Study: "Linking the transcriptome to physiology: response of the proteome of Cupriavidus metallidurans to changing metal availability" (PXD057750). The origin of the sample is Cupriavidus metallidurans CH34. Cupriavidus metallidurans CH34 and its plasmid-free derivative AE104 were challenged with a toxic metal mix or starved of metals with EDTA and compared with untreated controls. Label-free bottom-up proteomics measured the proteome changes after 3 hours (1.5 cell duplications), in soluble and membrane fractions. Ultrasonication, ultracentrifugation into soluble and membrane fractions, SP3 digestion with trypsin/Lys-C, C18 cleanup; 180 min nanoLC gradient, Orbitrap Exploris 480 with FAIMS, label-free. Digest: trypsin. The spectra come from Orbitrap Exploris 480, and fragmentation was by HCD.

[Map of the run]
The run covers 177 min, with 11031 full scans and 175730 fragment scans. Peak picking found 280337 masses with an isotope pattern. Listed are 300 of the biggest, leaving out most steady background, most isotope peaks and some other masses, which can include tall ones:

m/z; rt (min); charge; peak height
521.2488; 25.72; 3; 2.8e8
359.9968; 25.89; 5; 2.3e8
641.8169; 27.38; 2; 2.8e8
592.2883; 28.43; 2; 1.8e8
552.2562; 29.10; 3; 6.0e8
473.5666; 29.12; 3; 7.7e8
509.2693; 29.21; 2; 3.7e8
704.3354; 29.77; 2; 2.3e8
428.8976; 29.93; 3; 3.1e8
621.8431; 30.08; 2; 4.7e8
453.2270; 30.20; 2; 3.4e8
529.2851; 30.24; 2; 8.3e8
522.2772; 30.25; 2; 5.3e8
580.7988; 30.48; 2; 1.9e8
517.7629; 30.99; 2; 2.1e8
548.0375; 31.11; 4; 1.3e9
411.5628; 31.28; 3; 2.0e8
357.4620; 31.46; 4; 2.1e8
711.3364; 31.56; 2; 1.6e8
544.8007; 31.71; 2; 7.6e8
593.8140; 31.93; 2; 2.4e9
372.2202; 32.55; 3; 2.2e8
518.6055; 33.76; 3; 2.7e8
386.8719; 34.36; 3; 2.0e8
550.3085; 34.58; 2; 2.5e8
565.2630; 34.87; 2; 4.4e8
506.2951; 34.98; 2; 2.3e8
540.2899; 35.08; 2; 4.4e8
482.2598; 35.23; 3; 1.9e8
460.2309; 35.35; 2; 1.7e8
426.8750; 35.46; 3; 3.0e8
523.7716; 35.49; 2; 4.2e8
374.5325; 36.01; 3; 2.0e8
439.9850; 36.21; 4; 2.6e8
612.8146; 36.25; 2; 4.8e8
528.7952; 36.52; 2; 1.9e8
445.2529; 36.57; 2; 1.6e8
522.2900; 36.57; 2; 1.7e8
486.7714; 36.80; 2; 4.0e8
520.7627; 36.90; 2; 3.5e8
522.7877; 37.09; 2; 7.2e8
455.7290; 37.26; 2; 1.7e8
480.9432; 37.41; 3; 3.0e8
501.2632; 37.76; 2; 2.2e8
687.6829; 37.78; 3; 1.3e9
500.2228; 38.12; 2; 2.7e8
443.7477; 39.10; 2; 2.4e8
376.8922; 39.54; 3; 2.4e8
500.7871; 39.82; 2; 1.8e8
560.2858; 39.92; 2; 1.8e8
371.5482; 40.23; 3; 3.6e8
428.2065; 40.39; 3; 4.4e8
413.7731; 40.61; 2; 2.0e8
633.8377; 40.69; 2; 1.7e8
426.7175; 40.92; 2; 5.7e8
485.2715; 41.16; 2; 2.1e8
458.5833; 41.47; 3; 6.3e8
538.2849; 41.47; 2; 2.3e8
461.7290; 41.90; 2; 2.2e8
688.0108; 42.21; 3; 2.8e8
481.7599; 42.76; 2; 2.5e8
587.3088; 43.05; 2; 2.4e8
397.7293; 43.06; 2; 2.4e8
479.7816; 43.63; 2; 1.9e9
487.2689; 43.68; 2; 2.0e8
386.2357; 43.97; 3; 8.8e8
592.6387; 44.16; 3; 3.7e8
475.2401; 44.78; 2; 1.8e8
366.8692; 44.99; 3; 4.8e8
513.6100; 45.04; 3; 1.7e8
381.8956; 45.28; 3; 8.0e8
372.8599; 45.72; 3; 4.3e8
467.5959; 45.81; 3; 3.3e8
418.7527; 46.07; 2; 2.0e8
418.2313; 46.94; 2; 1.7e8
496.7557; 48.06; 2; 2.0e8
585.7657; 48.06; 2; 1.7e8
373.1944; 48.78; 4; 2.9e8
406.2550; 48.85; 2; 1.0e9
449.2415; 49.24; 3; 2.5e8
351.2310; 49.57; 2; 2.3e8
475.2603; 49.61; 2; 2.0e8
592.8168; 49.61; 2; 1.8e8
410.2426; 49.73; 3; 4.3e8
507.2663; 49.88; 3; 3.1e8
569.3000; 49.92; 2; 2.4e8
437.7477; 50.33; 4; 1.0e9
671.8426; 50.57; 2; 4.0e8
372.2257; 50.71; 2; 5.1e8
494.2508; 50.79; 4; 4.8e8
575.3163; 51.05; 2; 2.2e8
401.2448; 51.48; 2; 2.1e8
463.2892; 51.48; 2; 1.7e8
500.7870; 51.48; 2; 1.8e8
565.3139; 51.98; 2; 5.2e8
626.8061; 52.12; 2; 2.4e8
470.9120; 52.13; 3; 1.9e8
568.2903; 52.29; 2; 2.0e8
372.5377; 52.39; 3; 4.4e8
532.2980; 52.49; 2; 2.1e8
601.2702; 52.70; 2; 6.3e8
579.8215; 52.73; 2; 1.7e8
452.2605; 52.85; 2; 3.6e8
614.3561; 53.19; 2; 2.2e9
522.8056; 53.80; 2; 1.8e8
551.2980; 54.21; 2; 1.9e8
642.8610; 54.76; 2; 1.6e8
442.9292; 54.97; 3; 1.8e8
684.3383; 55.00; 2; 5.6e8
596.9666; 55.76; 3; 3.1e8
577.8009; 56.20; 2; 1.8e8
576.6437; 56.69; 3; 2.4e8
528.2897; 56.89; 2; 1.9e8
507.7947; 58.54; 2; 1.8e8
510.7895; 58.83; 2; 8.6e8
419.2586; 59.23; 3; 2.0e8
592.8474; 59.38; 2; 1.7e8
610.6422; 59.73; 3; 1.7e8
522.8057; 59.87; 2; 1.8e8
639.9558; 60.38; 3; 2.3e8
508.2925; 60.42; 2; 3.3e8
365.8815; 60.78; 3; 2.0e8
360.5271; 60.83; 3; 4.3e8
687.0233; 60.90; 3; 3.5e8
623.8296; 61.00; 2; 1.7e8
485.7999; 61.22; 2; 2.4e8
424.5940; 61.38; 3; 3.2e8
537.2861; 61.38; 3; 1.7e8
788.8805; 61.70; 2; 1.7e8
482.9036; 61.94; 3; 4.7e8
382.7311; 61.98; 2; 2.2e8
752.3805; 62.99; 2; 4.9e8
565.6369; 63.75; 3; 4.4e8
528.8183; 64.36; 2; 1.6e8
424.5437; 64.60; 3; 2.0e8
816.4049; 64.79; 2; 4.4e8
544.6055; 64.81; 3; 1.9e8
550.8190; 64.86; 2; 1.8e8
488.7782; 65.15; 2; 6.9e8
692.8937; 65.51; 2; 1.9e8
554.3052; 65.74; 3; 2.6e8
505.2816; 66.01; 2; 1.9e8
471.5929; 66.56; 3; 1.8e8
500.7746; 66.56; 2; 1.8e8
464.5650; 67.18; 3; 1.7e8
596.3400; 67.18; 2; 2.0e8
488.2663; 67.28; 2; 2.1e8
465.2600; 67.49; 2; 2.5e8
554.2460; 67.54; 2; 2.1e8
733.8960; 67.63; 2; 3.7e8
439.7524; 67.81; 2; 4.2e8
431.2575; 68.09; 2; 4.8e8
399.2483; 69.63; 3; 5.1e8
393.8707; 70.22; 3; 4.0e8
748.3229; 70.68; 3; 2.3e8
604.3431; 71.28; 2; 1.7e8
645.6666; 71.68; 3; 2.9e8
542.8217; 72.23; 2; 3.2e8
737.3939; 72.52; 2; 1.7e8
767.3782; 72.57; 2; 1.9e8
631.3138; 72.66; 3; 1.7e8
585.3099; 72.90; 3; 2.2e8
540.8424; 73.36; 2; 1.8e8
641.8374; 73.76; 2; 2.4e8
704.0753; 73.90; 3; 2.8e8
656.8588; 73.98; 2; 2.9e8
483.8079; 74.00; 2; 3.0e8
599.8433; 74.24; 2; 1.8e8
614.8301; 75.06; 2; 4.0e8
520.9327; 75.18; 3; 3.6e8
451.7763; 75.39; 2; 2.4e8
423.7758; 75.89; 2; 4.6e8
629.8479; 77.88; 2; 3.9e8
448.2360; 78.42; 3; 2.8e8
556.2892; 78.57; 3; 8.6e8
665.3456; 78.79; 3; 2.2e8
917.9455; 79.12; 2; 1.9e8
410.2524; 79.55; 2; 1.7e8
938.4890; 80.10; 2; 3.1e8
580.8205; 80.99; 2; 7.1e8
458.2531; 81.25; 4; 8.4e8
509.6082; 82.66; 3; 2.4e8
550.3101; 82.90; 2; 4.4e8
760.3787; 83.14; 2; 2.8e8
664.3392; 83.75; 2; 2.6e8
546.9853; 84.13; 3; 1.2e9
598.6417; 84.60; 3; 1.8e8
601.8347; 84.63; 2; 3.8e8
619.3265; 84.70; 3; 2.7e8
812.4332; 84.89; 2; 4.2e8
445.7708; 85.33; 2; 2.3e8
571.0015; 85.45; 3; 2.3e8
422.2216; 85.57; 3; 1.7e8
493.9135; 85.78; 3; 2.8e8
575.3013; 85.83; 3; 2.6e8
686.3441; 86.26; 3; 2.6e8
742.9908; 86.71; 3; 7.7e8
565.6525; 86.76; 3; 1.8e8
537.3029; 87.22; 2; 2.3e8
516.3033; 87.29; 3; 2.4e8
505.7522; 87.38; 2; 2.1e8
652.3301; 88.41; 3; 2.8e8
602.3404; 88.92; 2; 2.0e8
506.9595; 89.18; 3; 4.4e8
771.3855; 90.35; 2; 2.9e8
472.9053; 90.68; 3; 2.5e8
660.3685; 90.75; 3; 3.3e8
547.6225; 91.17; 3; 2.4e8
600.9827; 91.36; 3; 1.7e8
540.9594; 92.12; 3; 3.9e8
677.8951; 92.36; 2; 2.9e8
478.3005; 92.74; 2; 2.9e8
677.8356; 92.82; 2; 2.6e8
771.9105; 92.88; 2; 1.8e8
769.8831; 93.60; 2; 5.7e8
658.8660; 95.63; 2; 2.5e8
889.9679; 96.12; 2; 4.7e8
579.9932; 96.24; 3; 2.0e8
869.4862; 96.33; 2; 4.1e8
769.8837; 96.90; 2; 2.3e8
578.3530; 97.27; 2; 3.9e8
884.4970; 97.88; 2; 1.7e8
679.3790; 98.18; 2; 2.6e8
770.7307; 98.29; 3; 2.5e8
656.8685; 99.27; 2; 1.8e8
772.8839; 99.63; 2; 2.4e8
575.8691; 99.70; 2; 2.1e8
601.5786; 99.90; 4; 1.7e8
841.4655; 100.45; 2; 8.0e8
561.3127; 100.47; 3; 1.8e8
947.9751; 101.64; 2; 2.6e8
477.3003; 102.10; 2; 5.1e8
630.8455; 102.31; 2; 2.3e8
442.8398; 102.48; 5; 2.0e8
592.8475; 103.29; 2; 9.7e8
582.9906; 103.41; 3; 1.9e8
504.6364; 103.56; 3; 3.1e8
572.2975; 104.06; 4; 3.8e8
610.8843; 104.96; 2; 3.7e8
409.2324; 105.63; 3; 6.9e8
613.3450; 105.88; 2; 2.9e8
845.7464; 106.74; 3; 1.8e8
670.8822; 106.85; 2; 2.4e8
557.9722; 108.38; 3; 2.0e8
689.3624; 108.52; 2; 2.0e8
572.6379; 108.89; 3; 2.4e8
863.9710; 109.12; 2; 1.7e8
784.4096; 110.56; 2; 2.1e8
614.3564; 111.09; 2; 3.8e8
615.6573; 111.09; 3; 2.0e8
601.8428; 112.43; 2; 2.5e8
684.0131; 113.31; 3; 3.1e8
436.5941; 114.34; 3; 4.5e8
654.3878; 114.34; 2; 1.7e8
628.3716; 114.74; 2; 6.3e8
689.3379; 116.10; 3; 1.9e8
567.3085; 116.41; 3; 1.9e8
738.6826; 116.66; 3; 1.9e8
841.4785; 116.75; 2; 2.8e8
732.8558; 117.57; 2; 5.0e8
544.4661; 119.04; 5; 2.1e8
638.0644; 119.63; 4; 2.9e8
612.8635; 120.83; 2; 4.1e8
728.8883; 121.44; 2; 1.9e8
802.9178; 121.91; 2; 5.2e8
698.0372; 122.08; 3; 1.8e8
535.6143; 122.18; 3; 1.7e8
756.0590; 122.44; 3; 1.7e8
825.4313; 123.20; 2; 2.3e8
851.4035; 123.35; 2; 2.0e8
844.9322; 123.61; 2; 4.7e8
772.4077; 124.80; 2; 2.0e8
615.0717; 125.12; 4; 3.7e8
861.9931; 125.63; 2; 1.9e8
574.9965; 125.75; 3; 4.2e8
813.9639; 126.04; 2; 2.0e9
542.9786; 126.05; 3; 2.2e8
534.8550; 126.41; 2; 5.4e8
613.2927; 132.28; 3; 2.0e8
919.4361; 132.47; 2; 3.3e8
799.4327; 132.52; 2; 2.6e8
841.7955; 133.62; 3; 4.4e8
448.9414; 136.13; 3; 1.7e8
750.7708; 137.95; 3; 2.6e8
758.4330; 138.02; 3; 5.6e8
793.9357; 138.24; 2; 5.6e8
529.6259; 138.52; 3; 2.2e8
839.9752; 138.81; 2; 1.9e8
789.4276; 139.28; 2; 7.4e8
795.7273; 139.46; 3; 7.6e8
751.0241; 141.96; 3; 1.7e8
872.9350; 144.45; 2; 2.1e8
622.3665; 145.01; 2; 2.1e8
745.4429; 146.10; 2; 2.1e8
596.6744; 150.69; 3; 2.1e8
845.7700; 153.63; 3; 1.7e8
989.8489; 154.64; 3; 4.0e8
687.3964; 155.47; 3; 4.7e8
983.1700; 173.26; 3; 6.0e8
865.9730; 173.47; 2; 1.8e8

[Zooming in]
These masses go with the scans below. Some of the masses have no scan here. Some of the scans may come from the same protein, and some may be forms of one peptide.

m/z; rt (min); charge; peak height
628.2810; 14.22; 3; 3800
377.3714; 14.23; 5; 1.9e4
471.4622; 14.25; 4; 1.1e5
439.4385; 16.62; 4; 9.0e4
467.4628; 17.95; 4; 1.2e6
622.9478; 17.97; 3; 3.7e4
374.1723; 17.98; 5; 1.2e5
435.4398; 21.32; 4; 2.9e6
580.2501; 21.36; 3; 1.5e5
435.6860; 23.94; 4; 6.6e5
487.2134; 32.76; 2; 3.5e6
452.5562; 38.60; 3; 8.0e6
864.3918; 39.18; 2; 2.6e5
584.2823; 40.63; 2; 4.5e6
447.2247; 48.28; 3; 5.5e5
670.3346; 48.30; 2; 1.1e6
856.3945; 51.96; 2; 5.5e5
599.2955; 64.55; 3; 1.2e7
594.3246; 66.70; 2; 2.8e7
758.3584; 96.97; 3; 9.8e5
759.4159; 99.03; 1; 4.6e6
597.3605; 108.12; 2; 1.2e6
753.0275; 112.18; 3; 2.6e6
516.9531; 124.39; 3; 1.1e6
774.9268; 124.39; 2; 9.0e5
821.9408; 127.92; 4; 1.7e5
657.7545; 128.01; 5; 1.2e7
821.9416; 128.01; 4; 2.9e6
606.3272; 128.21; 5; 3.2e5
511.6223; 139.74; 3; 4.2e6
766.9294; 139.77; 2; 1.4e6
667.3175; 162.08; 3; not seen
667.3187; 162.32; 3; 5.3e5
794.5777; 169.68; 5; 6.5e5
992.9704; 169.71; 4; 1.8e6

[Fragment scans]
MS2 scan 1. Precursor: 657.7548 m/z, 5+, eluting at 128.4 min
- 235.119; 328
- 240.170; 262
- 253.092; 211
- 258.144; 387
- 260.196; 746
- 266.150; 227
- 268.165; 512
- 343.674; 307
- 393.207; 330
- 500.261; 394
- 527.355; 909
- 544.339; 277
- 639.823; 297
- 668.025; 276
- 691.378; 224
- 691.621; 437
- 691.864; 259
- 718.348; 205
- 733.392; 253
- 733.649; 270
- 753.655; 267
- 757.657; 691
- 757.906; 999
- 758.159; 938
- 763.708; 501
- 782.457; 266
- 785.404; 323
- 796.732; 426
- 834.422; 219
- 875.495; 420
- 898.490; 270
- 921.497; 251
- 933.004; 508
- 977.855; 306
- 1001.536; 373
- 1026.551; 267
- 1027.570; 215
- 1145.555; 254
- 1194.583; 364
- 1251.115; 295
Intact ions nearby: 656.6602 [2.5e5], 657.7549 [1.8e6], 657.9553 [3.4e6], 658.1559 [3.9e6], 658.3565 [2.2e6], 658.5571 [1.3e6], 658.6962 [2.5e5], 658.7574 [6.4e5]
Peaks accounted for: 260.196 = y2+, 527.355 = y5+, 782.457 = y14++, 875.495 = y16++, 933.004 = y17++, 1001.536 = y18++, 668.025 = y18+++, 921.497 = y24+++, 258.144 = b3+, 266.150 = int(PPA), 268.165 = int(LPG), 500.261 = int(PPAPH)
Top hit: TGVPPAPHWVIQHDADVDRLPDEVLPGILK (high)

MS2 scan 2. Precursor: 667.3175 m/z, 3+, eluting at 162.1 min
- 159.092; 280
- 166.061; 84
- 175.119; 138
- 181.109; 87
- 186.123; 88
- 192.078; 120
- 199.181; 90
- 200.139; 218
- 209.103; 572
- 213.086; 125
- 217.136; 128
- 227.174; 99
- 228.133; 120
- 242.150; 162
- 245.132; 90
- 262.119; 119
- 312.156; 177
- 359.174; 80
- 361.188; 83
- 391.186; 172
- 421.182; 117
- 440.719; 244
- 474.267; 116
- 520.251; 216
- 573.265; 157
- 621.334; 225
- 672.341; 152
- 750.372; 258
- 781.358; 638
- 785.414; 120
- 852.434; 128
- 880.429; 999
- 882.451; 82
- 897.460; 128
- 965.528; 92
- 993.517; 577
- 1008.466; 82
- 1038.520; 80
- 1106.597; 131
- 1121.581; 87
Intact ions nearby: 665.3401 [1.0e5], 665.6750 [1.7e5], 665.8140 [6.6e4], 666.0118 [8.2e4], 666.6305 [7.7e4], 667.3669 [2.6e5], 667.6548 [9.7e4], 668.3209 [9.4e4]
Peaks accounted for: 175.119 = y1+, 474.267 = y4+, 621.334 = y5+, 750.372 = y6+, 245.132 = b2+, 359.174 = b3+, 217.136 = a2+, 159.092 = imm. W
Top hit: MLNLLGDC[Carbamidomethyl]WFEFGLER (high)

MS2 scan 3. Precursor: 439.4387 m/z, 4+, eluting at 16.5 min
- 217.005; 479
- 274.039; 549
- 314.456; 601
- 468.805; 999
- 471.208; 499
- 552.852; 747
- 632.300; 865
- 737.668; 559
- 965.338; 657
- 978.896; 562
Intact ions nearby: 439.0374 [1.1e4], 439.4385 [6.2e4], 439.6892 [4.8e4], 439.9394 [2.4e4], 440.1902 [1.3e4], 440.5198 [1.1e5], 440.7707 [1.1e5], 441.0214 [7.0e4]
Peaks accounted for: 632.300 = y6+, 471.208 = y9++
Top hit: M[Oxidation]GHVNC[Carbamidomethyl]VGDHAEAADR (low)

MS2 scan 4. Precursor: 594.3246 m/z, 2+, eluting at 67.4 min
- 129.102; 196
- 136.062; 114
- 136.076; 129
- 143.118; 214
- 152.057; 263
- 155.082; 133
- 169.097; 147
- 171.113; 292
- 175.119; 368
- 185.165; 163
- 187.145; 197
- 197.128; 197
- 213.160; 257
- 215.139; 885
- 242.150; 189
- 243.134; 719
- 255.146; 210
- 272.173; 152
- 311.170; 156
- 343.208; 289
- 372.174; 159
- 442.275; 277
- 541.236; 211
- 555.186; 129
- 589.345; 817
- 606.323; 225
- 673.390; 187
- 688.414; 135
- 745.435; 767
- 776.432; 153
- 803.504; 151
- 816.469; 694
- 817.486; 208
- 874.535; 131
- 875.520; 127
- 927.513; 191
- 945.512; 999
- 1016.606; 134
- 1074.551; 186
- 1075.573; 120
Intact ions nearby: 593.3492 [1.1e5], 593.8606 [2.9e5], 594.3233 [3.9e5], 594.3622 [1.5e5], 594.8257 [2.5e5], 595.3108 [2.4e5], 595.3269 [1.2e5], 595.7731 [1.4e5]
Peaks accounted for: 175.119 = y1+, 272.173 = y2+, 343.208 = y3+, 442.275 = y4+, 589.345 = y5+, 688.414 = y6+, 745.435 = y7+, 816.469 = y8+, 945.512 = y9+, 1074.551 = y10+, 243.134 = b2+, 372.174 = b3+, 255.146 = y2-NH3+, 927.513 = y9-H2O+, 215.139 = a2+, 143.118 = int(VA-CO), 169.097 = int(AP), 171.113 = int(VA)
Top hit: LEEAGVFVAPR (very high)

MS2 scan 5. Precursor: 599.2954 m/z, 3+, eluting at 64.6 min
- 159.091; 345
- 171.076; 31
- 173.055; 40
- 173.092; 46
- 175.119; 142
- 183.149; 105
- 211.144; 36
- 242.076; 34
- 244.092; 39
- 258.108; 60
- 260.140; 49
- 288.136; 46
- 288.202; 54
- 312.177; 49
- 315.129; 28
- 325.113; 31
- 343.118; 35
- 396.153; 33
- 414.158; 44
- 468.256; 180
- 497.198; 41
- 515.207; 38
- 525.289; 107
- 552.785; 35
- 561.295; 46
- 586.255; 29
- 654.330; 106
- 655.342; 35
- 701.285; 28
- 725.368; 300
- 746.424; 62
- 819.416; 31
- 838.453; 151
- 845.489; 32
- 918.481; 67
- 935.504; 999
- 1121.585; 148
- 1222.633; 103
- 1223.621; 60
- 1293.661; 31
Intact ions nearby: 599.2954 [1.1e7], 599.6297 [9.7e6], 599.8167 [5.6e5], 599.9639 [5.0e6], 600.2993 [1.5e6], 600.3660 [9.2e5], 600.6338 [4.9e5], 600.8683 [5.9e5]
Peaks accounted for: 175.119 = y1+, 312.177 = y2+, 525.289 = y4+, 654.330 = y5+, 725.368 = y6+, 838.453 = y7+, 935.504 = y8+, 468.256 = y8++, 1121.585 = y9+, 561.295 = y9++, 1222.633 = y10+, 1293.661 = y11+, 258.108 = b3+, 315.129 = b4+, 918.481 = y8-NH3+, 552.785 = y9-NH3++, 173.055 = int(DG), 173.092 = int(TA), 183.149 = int(PL-CO), 211.144 = int(PL), 244.092 = int(EN), 260.140 = int(TW-CO), 288.136 = int(TW), 159.091 = imm. W
Top hit: AADGSTATWPLAENVHR (very high)

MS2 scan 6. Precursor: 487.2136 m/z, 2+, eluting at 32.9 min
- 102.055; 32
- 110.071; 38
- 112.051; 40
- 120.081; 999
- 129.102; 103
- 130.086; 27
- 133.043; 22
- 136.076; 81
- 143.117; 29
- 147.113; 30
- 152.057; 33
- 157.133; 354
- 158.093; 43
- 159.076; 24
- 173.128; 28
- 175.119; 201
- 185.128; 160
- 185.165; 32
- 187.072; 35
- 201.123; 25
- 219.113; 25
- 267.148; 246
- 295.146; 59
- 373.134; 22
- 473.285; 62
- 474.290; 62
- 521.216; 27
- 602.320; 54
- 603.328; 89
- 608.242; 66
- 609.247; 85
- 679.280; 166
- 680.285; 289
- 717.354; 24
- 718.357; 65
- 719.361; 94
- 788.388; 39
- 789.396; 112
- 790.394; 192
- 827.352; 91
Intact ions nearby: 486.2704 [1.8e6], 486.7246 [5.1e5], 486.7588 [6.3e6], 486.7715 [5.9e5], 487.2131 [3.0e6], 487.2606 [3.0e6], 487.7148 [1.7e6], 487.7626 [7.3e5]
Peaks accounted for: 175.119 = y1+, 521.216 = y4+, 608.242 = y5+, 679.280 = y6+, 295.146 = b2+, 158.093 = y1-NH3+, 267.148 = a2+, 159.076 = int(AS), 187.072 = int(AD), 219.113 = int(FA), 120.081 = imm. F, 133.043 = imm. C(cam)
Top hit: FFASC[Carbamidomethyl]ADR (very high)

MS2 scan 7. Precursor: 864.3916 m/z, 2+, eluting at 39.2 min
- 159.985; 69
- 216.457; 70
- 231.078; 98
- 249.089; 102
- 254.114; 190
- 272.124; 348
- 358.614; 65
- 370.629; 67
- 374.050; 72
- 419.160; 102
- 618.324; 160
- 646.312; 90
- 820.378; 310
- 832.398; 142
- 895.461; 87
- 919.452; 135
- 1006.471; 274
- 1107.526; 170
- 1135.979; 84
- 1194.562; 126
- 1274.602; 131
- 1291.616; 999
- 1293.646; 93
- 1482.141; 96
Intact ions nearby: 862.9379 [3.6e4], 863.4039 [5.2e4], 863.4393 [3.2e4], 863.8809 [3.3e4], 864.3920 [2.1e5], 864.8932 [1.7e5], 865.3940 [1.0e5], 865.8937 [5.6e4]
Peaks accounted for: 618.324 = y5+, 820.378 = y7+, 919.452 = y8+, 1006.471 = y9+, 1107.526 = y10+, 1194.562 = y11+, 1291.616 = y12+, 646.312 = y12++, 1274.602 = y12-NH3+, 272.124 = b3-H2O+, 419.160 = b4-H2O+, 832.398 = parent-CH4SO++, 249.089 = int(TM[Oxidation])
Top hit: STTM[Oxidation]PSTSVSDDISQR (high)

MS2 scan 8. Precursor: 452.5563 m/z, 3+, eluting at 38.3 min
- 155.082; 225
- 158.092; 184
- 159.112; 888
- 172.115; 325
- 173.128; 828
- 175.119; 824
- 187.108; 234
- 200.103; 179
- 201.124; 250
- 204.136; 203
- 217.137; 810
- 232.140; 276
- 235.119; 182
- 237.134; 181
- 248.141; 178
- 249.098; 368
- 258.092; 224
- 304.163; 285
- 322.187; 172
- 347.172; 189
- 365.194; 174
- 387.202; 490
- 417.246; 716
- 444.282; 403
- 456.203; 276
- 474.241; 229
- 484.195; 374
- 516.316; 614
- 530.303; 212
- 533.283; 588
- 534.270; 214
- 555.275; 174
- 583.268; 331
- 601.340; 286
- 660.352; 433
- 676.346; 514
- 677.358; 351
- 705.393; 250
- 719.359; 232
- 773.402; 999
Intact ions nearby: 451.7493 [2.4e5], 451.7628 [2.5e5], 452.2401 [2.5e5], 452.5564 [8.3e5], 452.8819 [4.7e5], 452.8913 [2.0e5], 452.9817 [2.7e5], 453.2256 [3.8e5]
Peaks accounted for: 175.119 = y1+, 304.163 = y2+, 417.246 = y3+, 516.316 = y4+, 676.346 = y5+, 773.402 = y6+, 387.202 = y6++, 484.195 = b4+, 583.268 = b5+, 158.092 = y1-NH3+, 155.082 = b2-CH4SO+, 456.203 = a4+, 555.275 = a5+, 365.194 = int(QHV)
Top hit: AM[Oxidation]QHVPC[Carbamidomethyl]VLER (very high)

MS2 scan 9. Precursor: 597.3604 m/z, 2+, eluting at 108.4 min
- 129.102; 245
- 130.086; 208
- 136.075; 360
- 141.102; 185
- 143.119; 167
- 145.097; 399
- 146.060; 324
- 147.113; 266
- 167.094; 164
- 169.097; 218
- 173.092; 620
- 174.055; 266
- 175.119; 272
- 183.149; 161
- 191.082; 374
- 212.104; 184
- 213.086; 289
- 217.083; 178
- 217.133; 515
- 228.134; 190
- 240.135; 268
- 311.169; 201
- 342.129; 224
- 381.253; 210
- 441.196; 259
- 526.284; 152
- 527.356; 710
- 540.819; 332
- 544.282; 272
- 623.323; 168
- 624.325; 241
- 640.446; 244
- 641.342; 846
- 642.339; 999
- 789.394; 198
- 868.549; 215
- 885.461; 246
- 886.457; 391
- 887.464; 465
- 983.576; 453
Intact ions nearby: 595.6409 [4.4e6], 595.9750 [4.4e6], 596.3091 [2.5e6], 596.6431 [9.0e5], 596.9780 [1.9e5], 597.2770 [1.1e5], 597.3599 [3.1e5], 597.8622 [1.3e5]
Peaks accounted for: 147.113 = y1+, 527.356 = y5+, 868.549 = y8+, 983.576 = y9+, 540.819 = y10++, 129.102 = y1-H2O+, 130.086 = y1-NH3+, 183.149 = a2+, 342.129 = int(PDE), 381.253 = int(LPGI), 441.196 = int(PDEV)
Top hit: LPDEVLPGILK (very high)

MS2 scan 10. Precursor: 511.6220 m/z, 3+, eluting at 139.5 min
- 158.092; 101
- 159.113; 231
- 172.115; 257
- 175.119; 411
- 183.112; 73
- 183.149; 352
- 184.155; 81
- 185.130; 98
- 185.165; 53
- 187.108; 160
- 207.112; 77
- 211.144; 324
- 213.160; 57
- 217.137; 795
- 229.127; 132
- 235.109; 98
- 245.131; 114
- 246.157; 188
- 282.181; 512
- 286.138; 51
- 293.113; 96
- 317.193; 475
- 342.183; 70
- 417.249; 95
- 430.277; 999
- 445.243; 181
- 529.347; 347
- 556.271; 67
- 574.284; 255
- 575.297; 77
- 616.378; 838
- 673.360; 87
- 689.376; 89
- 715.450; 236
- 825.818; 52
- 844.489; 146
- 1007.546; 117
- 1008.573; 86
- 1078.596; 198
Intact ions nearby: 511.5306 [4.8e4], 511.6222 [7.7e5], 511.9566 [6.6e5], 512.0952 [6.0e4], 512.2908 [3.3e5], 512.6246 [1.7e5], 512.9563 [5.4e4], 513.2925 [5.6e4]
Peaks accounted for: 175.119 = y1+, 246.157 = y2+, 317.193 = y3+, 430.277 = y4+, 529.347 = y5+, 616.378 = y6+, 715.450 = y7+, 844.489 = y8+, 1007.546 = y9+, 1078.596 = y10+, 245.131 = b2+, 342.183 = b3+, 689.376 = b6+, 158.092 = y1-NH3+, 229.127 = y2-NH3+, 217.137 = a2+, 159.113 = int(VS-CO), 183.149 = int(LP-CO), 185.130 = int(LA), 185.165 = int(VL-CO), 187.108 = int(VS), 207.112 = int(AY-CO), 211.144 = int(LP), 213.160 = int(VL), 235.109 = int(AY), 282.181 = int(PLA), 293.113 = int(YE), 445.243 = int(PLAY), 574.284 = int(PLAYE), 673.360 = int(PLAYEV)
Top hit: MLPLAYEVSVLAAR (very high)

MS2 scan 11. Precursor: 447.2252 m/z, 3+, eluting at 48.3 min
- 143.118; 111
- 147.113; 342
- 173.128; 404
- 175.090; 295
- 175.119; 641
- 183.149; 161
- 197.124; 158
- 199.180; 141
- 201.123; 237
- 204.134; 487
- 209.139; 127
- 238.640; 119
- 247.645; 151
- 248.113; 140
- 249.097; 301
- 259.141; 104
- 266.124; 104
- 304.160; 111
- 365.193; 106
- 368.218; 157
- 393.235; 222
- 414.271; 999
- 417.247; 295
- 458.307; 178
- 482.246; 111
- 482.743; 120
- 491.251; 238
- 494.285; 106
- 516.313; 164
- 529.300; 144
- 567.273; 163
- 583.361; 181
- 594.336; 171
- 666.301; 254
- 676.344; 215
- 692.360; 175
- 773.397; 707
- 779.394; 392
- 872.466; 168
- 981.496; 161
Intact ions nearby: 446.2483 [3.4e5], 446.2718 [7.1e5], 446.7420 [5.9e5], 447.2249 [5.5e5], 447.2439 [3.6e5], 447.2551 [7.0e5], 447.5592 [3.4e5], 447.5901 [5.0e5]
Relative to scan 8, the neutral mass is about 15.99 Da lighter. Shared peaks include that scan's y1+, y2+, y3+, y4+, y5+ and y6+. Shifted by that mass: that scan's b5+ to 567.273.
Peaks accounted for: 175.119 = y1+, 304.160 = y2+, 417.247 = y3+, 516.313 = y4+, 676.344 = y5+, 773.397 = y6+, 872.466 = y7+, 567.273 = b5+, 175.090 = a2+, 365.193 = int(QHV)
Top hit: AMQHVPC[Carbamidomethyl]VLER (very high)

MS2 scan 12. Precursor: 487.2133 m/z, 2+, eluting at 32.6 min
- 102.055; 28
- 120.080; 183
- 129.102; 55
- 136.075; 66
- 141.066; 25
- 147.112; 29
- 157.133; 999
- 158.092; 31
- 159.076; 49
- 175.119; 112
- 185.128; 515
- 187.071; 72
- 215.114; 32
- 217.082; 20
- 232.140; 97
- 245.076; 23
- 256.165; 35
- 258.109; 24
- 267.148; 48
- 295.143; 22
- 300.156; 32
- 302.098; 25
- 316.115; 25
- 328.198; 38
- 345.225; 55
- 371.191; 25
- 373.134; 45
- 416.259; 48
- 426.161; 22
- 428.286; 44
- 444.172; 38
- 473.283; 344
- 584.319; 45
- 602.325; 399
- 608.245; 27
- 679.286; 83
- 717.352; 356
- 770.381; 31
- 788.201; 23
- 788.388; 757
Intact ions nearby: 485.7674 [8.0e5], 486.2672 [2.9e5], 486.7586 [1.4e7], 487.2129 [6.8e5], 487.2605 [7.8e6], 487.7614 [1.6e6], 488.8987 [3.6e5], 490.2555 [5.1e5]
The same precursor as scan 6 and at about the same time. The peaks in common include scan 6's b2+, y1+, y5+ and y6+.
Peaks accounted for: 175.119 = y1+, 608.245 = y5+, 679.286 = y6+, 295.143 = b2+, 158.092 = y1-NH3+, 267.148 = a2+, 120.080 = imm. F
Top hit: FFASC[Carbamidomethyl]ADR (high)
Another precursor seems to contribute: ALADEGAIGR/2 at m/z 486.76, with 185.128 = b2+, 232.140 = y2+, 256.165 = b3+, 345.225 = y3+, 371.191 = b4+, 416.259 = y4+, 473.283 = y5+, 602.325 = y6+, 717.352 = y7+, 788.388 = y8+

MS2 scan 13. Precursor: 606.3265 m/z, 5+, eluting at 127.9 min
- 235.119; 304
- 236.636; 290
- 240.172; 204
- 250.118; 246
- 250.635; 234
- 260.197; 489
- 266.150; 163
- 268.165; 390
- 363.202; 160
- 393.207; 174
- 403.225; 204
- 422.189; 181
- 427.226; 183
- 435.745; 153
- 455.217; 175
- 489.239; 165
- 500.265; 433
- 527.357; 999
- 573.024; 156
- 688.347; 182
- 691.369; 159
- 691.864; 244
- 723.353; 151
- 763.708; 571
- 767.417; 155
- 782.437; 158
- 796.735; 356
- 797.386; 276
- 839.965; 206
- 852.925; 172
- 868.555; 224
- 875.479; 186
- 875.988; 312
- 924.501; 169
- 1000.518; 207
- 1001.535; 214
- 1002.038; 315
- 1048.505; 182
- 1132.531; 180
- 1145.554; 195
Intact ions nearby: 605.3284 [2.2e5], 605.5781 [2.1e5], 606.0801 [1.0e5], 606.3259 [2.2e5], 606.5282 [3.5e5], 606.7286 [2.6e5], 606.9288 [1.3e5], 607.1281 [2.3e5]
Against scan 1, this peptide measures about 257.14 Da lighter. The peaks in common include that scan's y2+, y5+, y16++ and y18++.
Peaks accounted for: 260.197 = y2+, 527.357 = y5+, 868.555 = y8+, 839.965 = y15++, 875.479 = y16++, 1001.535 = y18++, 266.150 = b3+, 363.202 = b4+, 500.265 = b5+, 250.635 = b5++, 393.207 = b7++, 763.708 = b20+++, 796.735 = b21+++, 924.501 = y17-NH3++, 235.119 = int(PH), 268.165 = int(LPG), 455.217 = int(LPDE), 1002.038 = y18++ 13C
Top hit: PPAPHWVIQHDADVDRLPDEVLPGILK (high)

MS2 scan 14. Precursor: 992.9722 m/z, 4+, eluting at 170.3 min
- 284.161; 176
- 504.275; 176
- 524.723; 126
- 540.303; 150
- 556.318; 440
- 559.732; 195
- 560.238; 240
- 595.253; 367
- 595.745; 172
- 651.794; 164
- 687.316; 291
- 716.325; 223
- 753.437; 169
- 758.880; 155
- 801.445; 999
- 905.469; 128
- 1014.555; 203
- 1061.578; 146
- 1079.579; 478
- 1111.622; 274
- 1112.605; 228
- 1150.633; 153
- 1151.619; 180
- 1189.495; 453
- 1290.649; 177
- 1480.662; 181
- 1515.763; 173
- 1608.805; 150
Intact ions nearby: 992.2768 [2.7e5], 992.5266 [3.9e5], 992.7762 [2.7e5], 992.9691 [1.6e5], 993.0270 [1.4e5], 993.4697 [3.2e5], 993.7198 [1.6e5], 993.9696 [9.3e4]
Peaks accounted for: 504.275 = y4+, 801.445 = y7+, 1014.555 = y9+, 1290.649 = y11+, 716.325 = b6+, 559.732 = b10++, 1189.495 = b11+, 595.253 = b11++, 651.794 = b12++, 687.316 = b13++, 284.161 = int(VPS), 560.238 = b10++ 13C
Top hit: HIC[Carbamidomethyl]AAYTDDAALAELSSLC[Carbamidomethyl]EAVSTEFENVPSISLER (high)

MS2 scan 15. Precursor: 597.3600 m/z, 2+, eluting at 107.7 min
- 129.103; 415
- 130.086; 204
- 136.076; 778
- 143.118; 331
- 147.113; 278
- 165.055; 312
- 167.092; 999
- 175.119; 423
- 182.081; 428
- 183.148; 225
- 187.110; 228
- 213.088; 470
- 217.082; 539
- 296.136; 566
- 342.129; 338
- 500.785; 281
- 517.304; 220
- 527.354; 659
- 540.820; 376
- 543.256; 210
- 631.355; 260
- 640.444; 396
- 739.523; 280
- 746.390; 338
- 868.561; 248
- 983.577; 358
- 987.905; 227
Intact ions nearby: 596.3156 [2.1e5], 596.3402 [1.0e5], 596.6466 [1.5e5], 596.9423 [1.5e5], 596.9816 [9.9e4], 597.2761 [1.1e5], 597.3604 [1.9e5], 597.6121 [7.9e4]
Same precursor as scan 9. Shared peaks include scan 9's y1+, y5+, y8+, y9+ and y10++.
Peaks accounted for: 147.113 = y1+, 527.354 = y5+, 640.444 = y6+, 868.561 = y8+, 983.577 = y9+, 540.820 = y10++, 129.103 = y1-H2O+, 130.086 = y1-NH3+, 183.148 = a2+, 342.129 = int(PDE)
Top hit: LPDEVLPGILK (very high)

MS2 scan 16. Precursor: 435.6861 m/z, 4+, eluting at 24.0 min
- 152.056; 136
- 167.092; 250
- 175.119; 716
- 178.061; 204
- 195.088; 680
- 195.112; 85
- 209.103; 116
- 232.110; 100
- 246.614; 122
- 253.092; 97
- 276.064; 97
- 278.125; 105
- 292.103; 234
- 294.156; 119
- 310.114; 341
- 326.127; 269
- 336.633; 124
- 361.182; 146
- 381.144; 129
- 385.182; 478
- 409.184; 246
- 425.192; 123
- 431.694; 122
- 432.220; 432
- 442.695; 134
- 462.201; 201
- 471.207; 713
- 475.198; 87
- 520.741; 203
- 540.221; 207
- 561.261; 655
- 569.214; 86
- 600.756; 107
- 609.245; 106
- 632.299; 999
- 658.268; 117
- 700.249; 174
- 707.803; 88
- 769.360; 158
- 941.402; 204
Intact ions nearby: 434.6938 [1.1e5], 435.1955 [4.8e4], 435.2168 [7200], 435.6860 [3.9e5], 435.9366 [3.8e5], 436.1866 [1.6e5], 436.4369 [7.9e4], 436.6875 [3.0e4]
Peaks accounted for: 175.119 = y1+, 361.182 = y3+, 432.220 = y4+, 561.261 = y5+, 632.299 = y6+, 769.360 = y7+, 385.182 = y7++, 442.695 = y8++, 941.402 = y9+, 471.207 = y9++, 520.741 = y10++, 600.756 = y11++, 658.268 = y12++, 707.803 = y13++, 326.127 = b3+, 425.192 = b4+, 540.221 = b5+, 700.249 = b6+, 462.201 = y9-H2O++, 167.092 = int(GH-CO), 195.088 = int(GH), 209.103 = int(HA), 253.092 = int(DH), 276.064 = int(N[Deamidated]C[Carbamidomethyl]), 294.156 = int(GHV), 310.114 = int(GDH), 409.184 = int(GHVN[Deamidated])
Top hit: MGHVN[Deamidated]C[Carbamidomethyl]VGDHAEAADR (very high)

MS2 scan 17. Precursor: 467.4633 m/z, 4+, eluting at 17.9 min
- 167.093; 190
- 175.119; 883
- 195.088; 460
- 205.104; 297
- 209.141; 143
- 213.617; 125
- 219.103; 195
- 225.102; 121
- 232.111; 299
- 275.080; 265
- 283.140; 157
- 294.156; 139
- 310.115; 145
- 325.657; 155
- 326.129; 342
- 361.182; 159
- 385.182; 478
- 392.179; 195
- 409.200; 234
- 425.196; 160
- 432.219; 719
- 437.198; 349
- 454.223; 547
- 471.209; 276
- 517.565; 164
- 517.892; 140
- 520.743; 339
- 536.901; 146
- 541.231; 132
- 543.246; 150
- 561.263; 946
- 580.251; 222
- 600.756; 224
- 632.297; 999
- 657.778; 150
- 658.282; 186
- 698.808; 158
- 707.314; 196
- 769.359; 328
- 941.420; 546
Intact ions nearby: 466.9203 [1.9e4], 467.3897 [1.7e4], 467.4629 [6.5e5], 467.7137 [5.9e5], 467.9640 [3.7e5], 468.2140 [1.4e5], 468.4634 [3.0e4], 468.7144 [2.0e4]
Against scan 16, the neutral mass is about 127.11 Da heavier. The peaks in common include that scan's y4+, y5+, y6+, y7+, y7++, y9++, y10++ and y11++.
Peaks accounted for: 175.119 = y1+, 361.182 = y3+, 432.219 = y4+, 561.263 = y5+, 632.297 = y6+, 769.359 = y7+, 385.182 = y7++, 471.209 = y9++, 520.743 = y10++, 600.756 = y11++, 657.778 = y12++, 707.314 = y13++, 517.565 = y14+++, 580.251 = y16+++, 454.223 = b4+, 543.246 = y5-H2O+, 698.808 = y13-NH3++, 437.198 = b4-NH3+, 219.103 = b4-NH3++, 325.657 = b6-NH3++, 541.231 = b10-NH3++, 167.093 = int(GH-CO), 195.088 = int(GH), 275.080 = int(NC[Carbamidomethyl]), 294.156 = int(GHV), 310.115 = int(GDH), 326.129 = int(MGH), 425.196 = int(MGHV), 658.282 = y12++ 13C
Top hit: KMGHVNC[Carbamidomethyl]VGDHAEAADR (very high)

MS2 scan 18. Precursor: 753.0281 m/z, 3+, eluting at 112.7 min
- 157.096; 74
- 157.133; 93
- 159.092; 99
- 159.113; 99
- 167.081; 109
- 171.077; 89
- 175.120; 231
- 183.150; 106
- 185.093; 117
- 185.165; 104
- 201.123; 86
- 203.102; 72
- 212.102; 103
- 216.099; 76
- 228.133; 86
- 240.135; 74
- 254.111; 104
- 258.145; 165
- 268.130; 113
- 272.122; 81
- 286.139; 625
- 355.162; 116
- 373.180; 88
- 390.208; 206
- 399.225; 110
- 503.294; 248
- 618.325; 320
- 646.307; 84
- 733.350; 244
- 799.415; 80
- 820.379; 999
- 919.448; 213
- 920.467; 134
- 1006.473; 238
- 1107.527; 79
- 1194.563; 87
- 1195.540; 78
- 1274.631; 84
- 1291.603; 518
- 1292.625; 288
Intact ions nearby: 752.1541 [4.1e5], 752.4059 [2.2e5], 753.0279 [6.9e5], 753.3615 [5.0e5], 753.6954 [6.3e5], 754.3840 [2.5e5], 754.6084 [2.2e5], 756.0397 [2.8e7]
Against scan 7, this peptide measures about 529.29 Da heavier. Recurring here: that scan's y5+, y7+, y8+, y9+, y10+, y11+, y12+ and y12++.
Peaks accounted for: 175.120 = y1+, 390.208 = y3+, 503.294 = y4+, 618.325 = y5+, 733.350 = y6+, 820.379 = y7+, 919.448 = y8+, 1006.473 = y9+, 1107.527 = y10+, 1194.563 = y11+, 1291.603 = y12+, 646.307 = y12++, 286.139 = b3+, 399.225 = b4+, 373.180 = y3-NH3+, 268.130 = b3-H2O+, 258.145 = a3+, 157.096 = int(PS-CO), 167.081 = int(PS-H2O), 185.093 = int(PS), 201.123 = int(IS), 203.102 = int(TT), 216.099 = int(SQ)
Top hit: DGILFSTTMPSTSVSDDISQR (very high)

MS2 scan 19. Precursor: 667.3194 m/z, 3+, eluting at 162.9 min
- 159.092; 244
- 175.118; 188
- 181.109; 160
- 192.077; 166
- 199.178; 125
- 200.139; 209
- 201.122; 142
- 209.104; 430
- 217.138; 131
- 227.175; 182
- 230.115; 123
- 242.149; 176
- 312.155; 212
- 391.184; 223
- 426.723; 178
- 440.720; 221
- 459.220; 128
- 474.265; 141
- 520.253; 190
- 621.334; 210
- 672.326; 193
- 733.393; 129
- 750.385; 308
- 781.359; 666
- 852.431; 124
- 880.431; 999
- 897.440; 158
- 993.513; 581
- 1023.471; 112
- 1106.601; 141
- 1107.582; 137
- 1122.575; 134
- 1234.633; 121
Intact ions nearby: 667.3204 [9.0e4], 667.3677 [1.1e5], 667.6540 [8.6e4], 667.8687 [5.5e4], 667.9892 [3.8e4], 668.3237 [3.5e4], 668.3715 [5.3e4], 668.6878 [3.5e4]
Same precursor as scan 2. Recurring here: that scan's y1+, y4+ and y5+.
Peaks accounted for: 175.118 = y1+, 474.265 = y4+, 621.334 = y5+, 897.440 = y7+, 217.138 = a2+, 159.092 = imm. W
Top hit: MLNLLGDC[Carbamidomethyl]WFEFGLER (high)

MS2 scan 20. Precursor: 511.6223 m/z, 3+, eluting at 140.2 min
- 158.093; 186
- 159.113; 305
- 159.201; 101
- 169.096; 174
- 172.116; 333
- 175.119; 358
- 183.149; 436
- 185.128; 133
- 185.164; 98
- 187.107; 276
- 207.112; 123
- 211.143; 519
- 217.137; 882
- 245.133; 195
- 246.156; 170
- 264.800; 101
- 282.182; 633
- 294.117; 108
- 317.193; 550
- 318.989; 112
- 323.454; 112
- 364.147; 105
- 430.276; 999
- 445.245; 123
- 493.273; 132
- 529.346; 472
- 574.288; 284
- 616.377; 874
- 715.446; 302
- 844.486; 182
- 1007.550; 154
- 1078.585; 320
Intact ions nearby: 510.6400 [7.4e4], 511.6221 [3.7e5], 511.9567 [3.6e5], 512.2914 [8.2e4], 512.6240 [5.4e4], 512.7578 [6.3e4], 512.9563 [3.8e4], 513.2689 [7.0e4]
Same precursor as scan 10. Recurring here: scan 10's y3+, y4+, y5+, y6+, y7+, y8+, y9+ and y10+.
Peaks accounted for: 175.119 = y1+, 246.156 = y2+, 317.193 = y3+, 430.276 = y4+, 529.346 = y5+, 616.377 = y6+, 715.446 = y7+, 844.486 = y8+, 1007.550 = y9+, 1078.585 = y10+, 245.133 = b2+, 158.093 = y1-NH3+, 217.137 = a2+, 159.113 = int(VS-CO), 169.096 = int(VS-H2O), 183.149 = int(LP-CO), 185.128 = int(LA), 187.107 = int(VS), 211.143 = int(LP), 282.182 = int(PLA), 364.147 = int(AYE), 445.245 = int(PLAY), 574.288 = int(PLAYE)
Top hit: MLPLAYEVSVLAAR (very high)

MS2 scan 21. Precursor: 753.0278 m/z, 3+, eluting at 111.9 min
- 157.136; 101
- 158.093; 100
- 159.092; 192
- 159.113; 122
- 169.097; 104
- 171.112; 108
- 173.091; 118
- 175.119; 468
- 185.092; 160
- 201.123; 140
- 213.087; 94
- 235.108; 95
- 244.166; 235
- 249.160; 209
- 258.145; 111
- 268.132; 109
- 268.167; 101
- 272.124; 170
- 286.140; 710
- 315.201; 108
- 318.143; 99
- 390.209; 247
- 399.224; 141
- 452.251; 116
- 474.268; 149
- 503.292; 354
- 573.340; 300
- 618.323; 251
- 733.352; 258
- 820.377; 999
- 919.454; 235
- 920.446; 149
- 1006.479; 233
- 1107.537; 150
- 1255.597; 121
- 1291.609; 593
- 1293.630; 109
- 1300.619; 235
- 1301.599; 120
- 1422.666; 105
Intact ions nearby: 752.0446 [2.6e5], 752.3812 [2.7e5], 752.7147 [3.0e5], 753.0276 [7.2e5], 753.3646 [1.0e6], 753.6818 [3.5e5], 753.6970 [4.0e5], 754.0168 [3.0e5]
The same precursor as scan 18. Shared peaks include that scan's y4+, y5+, y6+, y7+, y8+, y9+, y10+ and y12+.
Peaks accounted for: 175.119 = y1+, 390.209 = y3+, 503.292 = y4+, 618.323 = y5+, 733.352 = y6+, 820.377 = y7+, 919.454 = y8+, 1006.479 = y9+, 1107.537 = y10+, 1291.609 = y12+, 1422.666 = y13+, 286.140 = b3+, 399.224 = b4+, 158.093 = y1-NH3+, 268.132 = b3-H2O+, 258.145 = a3+, 171.112 = int(GI), 185.092 = int(PS), 201.123 = int(IS), 235.108 = int(FS)
Top hit: DGILFSTTMPSTSVSDDISQR (very high)

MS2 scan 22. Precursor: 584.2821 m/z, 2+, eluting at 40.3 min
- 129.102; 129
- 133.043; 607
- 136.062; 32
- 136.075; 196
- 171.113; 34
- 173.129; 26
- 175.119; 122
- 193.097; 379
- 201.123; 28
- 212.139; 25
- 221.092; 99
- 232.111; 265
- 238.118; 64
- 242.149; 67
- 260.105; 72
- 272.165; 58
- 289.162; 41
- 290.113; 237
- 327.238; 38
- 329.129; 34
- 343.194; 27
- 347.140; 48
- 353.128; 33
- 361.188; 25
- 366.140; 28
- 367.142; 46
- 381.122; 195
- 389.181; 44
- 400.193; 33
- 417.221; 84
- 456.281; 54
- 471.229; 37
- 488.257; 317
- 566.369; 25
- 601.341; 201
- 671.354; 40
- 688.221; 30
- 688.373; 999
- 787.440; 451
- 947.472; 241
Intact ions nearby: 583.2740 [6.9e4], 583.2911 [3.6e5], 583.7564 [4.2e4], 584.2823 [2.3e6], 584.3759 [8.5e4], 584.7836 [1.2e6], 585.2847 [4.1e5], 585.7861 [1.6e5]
Peaks accounted for: 175.119 = y1+, 289.162 = y2+, 417.221 = y3+, 488.257 = y4+, 601.341 = y5+, 688.373 = y6+, 787.440 = y7+, 947.472 = y8+, 221.092 = b2+, 381.122 = b3+, 400.193 = y3-NH3+, 471.229 = y4-NH3+, 193.097 = a2+, 353.128 = a3+, 173.129 = int(SI-CO), 201.123 = int(SI), 232.111 = int(C[Carbamidomethyl]V-CO), 260.105 = int(C[Carbamidomethyl]V), 329.129 = int(C[Carbamidomethyl]VS-H2O), 347.140 = int(C[Carbamidomethyl]VS), 133.043 = imm. C(cam), 136.075 = imm. Y
Top hit: GYC[Carbamidomethyl]VSIAQNR (very high)

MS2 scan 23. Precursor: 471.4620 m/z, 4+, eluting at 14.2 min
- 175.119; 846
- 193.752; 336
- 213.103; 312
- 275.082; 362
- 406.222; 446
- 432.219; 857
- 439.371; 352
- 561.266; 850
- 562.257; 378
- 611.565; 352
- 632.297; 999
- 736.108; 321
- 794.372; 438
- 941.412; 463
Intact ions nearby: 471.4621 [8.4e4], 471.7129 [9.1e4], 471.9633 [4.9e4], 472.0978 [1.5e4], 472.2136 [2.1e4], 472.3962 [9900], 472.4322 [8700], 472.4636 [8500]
Compared with scan 17, the neutral mass is about 15.99 Da heavier. Recurring here: scan 17's y1+, y4+, y5+ and y6+.
Peaks accounted for: 175.119 = y1+, 432.219 = y4+, 561.266 = y5+, 632.297 = y6+, 941.412 = y9+, 406.222 = b4-CH4SO+, 275.082 = int(NC[Carbamidomethyl])
Top hit: KM[Oxidation]GHVNC[Carbamidomethyl]VGDHAEAADR (high)

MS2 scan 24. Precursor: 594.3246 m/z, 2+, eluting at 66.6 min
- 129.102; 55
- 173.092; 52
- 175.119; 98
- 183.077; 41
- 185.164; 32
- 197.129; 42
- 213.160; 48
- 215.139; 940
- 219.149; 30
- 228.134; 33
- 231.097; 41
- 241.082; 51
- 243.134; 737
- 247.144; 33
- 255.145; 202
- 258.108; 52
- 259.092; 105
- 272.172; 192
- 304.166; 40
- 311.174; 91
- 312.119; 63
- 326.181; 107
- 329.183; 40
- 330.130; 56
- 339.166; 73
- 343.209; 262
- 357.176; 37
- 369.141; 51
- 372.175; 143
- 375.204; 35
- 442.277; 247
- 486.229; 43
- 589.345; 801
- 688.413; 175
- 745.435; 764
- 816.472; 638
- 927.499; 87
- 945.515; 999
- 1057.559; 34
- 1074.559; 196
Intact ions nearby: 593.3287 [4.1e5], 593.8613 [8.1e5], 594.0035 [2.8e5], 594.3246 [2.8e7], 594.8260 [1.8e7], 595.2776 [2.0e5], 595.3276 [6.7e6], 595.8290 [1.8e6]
The same precursor as scan 4. Shared peaks include scan 4's y3+, y4+, y5+, y6+, y7+, y8+, y9+ and y10+.
Peaks accounted for: 175.119 = y1+, 272.172 = y2+, 343.209 = y3+, 442.277 = y4+, 589.345 = y5+, 688.413 = y6+, 745.435 = y7+, 816.472 = y8+, 945.515 = y9+, 1074.559 = y10+, 243.134 = b2+, 372.175 = b3+, 255.145 = y2-NH3+, 326.181 = y3-NH3+, 927.499 = y9-H2O+, 215.139 = a2+, 219.149 = int(VF-CO), 228.134 = int(AGV), 231.097 = int(EE-CO), 241.082 = int(EE-H2O), 247.144 = int(VF), 258.108 = int(EAG), 259.092 = int(EE), 304.166 = int(GVF), 312.119 = int(EEA-H2O), 330.130 = int(EEA), 357.176 = int(EAGV), 375.204 = int(AGVF)
Top hit: LEEAGVFVAPR (very high)

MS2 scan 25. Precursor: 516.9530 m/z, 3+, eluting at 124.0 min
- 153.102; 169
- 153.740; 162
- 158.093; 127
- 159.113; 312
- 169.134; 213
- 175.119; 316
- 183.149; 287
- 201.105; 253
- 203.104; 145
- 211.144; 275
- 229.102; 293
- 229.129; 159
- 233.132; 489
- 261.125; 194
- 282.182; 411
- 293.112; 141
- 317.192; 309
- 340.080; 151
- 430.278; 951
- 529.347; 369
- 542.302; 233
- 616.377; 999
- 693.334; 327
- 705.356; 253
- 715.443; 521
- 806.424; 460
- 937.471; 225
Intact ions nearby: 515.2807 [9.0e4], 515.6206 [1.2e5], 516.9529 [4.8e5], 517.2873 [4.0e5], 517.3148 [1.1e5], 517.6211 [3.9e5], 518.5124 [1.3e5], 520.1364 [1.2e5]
Relative to scan 20, the neutral mass is about 15.99 Da heavier. Shared peaks include scan 20's y1+, y3+, y4+, y5+, y6+ and y7+. Moved by the same mass: scan 20's b2+ to 261.125.
Peaks accounted for: 175.119 = y1+, 317.192 = y3+, 430.278 = y4+, 529.347 = y5+, 616.377 = y6+, 715.443 = y7+, 261.125 = b2+, 542.302 = b5+, 705.356 = b6+, 158.093 = y1-NH3+, 229.129 = y2-NH3+, 233.132 = a2+, 183.149 = int(LP-CO), 211.144 = int(LP), 282.182 = int(PLA), 293.112 = int(YE)
Top hit: M[Oxidation]LPLAYEVSVLAAR (very high)

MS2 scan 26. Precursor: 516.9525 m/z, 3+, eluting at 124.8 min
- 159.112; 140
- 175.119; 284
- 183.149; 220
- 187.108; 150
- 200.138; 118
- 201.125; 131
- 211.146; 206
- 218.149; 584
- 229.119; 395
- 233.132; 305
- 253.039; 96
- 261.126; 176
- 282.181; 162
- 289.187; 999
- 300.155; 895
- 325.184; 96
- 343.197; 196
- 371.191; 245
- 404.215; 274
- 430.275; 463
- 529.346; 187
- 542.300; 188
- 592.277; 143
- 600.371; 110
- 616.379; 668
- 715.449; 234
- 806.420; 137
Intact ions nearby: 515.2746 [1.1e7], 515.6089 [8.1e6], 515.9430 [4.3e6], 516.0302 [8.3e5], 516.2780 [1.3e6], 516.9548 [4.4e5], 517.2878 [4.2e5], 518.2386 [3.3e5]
Same precursor as scan 25. Shared peaks include that scan's b2+, b5+, y1+, y4+, y5+, y6+ and y7+.
Peaks accounted for: 175.119 = y1+, 430.275 = y4+, 529.346 = y5+, 616.379 = y6+, 715.449 = y7+, 261.126 = b2+, 542.300 = b5+, 233.132 = a2+, 282.181 = int(PLA)
Top hit: M[Oxidation]LPLAYEVSVLAAR (very high)

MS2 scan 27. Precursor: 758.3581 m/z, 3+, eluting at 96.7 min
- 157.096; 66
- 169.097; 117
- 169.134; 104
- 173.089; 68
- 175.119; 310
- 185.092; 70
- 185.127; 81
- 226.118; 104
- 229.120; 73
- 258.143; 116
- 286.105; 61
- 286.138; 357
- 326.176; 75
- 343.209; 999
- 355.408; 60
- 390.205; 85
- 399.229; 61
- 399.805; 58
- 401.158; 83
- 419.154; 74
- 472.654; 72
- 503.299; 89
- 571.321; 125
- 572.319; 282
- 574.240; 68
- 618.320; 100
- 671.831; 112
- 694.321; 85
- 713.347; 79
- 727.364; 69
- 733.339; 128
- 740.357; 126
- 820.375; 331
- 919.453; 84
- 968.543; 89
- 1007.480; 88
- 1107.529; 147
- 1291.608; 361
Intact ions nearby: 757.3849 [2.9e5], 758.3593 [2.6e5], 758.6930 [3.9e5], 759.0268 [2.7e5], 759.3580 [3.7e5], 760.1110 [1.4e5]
Compared with scan 18, the neutral mass is about 15.99 Da heavier. Shared peaks include scan 18's y3+, y4+, y5+, y6+, y7+, y8+, y10+ and y12+.
Peaks accounted for: 175.119 = y1+, 390.205 = y3+, 503.299 = y4+, 618.320 = y5+, 733.339 = y6+, 820.375 = y7+, 919.453 = y8+, 1107.529 = y10+, 1291.608 = y12+, 286.138 = b3+, 399.229 = b4+, 258.143 = a3+
Top hit: DGILFSTTM[Oxidation]PSTSVSDDISQR (very high)

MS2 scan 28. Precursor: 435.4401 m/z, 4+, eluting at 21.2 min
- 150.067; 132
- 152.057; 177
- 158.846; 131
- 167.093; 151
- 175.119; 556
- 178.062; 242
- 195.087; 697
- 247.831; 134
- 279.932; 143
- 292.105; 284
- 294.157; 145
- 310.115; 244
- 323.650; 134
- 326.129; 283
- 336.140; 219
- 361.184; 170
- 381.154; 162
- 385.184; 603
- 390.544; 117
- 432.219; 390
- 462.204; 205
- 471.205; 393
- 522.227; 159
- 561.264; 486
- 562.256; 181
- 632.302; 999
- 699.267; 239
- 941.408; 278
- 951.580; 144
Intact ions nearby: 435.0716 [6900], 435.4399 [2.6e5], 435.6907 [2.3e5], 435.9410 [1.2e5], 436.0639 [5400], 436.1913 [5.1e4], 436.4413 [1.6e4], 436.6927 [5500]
Against scan 16, the neutral mass is about 0.98 Da lighter. Recurring here: that scan's y1+, y3+, y4+, y5+, y6+, y7++, y9+ and y9++. Moved by the same mass: that scan's b6+ to 699.267.
Peaks accounted for: 175.119 = y1+, 361.184 = y3+, 432.219 = y4+, 561.264 = y5+, 632.302 = y6+, 385.184 = y7++, 941.408 = y9+, 471.205 = y9++, 326.129 = b3+, 699.267 = b6+, 462.204 = y9-H2O++, 167.093 = int(GH-CO), 195.087 = int(GH), 294.157 = int(GHV), 310.115 = int(GDH), 381.154 = int(GDHA)
Top hit: MGHVNC[Carbamidomethyl]VGDHAEAADR (very high)

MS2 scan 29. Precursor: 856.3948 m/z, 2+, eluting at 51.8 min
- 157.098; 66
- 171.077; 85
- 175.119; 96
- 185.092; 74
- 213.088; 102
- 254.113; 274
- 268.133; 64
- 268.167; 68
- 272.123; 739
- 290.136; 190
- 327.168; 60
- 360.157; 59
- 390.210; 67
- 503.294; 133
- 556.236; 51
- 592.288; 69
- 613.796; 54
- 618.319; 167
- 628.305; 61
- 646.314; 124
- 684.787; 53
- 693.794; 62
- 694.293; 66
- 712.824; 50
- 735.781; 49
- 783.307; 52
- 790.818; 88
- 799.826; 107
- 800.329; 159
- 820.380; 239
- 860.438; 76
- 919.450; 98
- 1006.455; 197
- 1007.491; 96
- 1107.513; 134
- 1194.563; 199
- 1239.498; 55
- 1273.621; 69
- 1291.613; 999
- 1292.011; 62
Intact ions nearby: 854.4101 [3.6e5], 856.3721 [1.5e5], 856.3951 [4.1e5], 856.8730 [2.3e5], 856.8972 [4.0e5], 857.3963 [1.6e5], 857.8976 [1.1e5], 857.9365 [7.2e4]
Against scan 7, this peptide measures about 15.99 Da lighter. Recurring here: scan 7's y5+, y7+, y8+, y11+, y12+ and y12++.
Peaks accounted for: 175.119 = y1+, 390.210 = y3+, 503.294 = y4+, 618.319 = y5+, 820.380 = y7+, 919.450 = y8+, 1194.563 = y11+, 1291.613 = y12+, 646.314 = y12++, 290.136 = b3+, 171.077 = b2-H2O+, 272.123 = b3-H2O+, 157.098 = int(PS-CO), 185.092 = int(PS)
Top hit: STTMPSTSVSDDISQR (very high)

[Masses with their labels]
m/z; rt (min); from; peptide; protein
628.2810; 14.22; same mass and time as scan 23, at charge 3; KM[Oxidation]GHVNC[Carbamidomethyl]VGDHAEAADR; purK
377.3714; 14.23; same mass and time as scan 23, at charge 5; KM[Oxidation]GHVNC[Carbamidomethyl]VGDHAEAADR; purK
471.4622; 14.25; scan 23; KM[Oxidation]GHVNC[Carbamidomethyl]VGDHAEAADR; purK
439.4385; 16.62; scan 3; M[Oxidation]GHVNC[Carbamidomethyl]VGDHAEAADR (uncertain); purK, if the peptide is right
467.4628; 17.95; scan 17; KMGHVNC[Carbamidomethyl]VGDHAEAADR; purK
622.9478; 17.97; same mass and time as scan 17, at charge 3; KMGHVNC[Carbamidomethyl]VGDHAEAADR; purK
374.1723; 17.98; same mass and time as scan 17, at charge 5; KMGHVNC[Carbamidomethyl]VGDHAEAADR; purK
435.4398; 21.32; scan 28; MGHVNC[Carbamidomethyl]VGDHAEAADR; purK
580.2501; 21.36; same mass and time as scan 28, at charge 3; MGHVNC[Carbamidomethyl]VGDHAEAADR; purK
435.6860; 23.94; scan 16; MGHVN[Deamidated]C[Carbamidomethyl]VGDHAEAADR; purK
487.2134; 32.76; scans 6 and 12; FFASC[Carbamidomethyl]ADR; purK
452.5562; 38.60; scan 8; AM[Oxidation]QHVPC[Carbamidomethyl]VLER; purK
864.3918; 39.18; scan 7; STTM[Oxidation]PSTSVSDDISQR; purK
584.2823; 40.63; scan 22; GYC[Carbamidomethyl]VSIAQNR; purK
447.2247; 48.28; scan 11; AMQHVPC[Carbamidomethyl]VLER; purK
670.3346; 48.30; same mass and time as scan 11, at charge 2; AMQHVPC[Carbamidomethyl]VLER; purK
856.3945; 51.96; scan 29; STTMPSTSVSDDISQR; purK
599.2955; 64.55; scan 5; AADGSTATWPLAENVHR; purK
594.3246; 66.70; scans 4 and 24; LEEAGVFVAPR; purK
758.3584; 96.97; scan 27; DGILFSTTM[Oxidation]PSTSVSDDISQR; purK
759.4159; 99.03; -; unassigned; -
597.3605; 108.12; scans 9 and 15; LPDEVLPGILK; purK
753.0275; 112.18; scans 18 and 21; DGILFSTTMPSTSVSDDISQR; purK
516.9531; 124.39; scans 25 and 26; M[Oxidation]LPLAYEVSVLAAR; purK
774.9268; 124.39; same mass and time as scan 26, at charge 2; M[Oxidation]LPLAYEVSVLAAR; purK
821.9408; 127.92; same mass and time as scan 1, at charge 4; TGVPPAPHWVIQHDADVDRLPDEVLPGILK; purK
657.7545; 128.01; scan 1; TGVPPAPHWVIQHDADVDRLPDEVLPGILK; purK
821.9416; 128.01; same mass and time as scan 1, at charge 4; TGVPPAPHWVIQHDADVDRLPDEVLPGILK; purK
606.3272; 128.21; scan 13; PPAPHWVIQHDADVDRLPDEVLPGILK; purK
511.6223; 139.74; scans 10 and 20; MLPLAYEVSVLAAR; purK
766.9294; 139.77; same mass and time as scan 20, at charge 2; MLPLAYEVSVLAAR; purK
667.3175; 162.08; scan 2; MLNLLGDC[Carbamidomethyl]WFEFGLER; purK
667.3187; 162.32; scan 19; MLNLLGDC[Carbamidomethyl]WFEFGLER; purK
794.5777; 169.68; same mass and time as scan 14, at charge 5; HIC[Carbamidomethyl]AAYTDDAALAELSSLC[Carbamidomethyl]EAVSTEFENVPSISLER; purK
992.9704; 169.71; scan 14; HIC[Carbamidomethyl]AAYTDDAALAELSSLC[Carbamidomethyl]EAVSTEFENVPSISLER; purK

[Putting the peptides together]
- Scans 1, 2, 4, 5, 6, 7, 8, 9, 10, 11, 12, 13, 14, 15, 16, 17, 18, 19, 20, 21, 22, 23, 24, 25, 26, 27, 28 and 29: 15 peptides of N5-carboxyaminoimidazole ribonucleotide synthase (purK, Q1LR34). These scans cover residues 77-133, 139-176, 202-264, 342-357 and 385-401 of its 414 residues. Scan 3 may belong here too.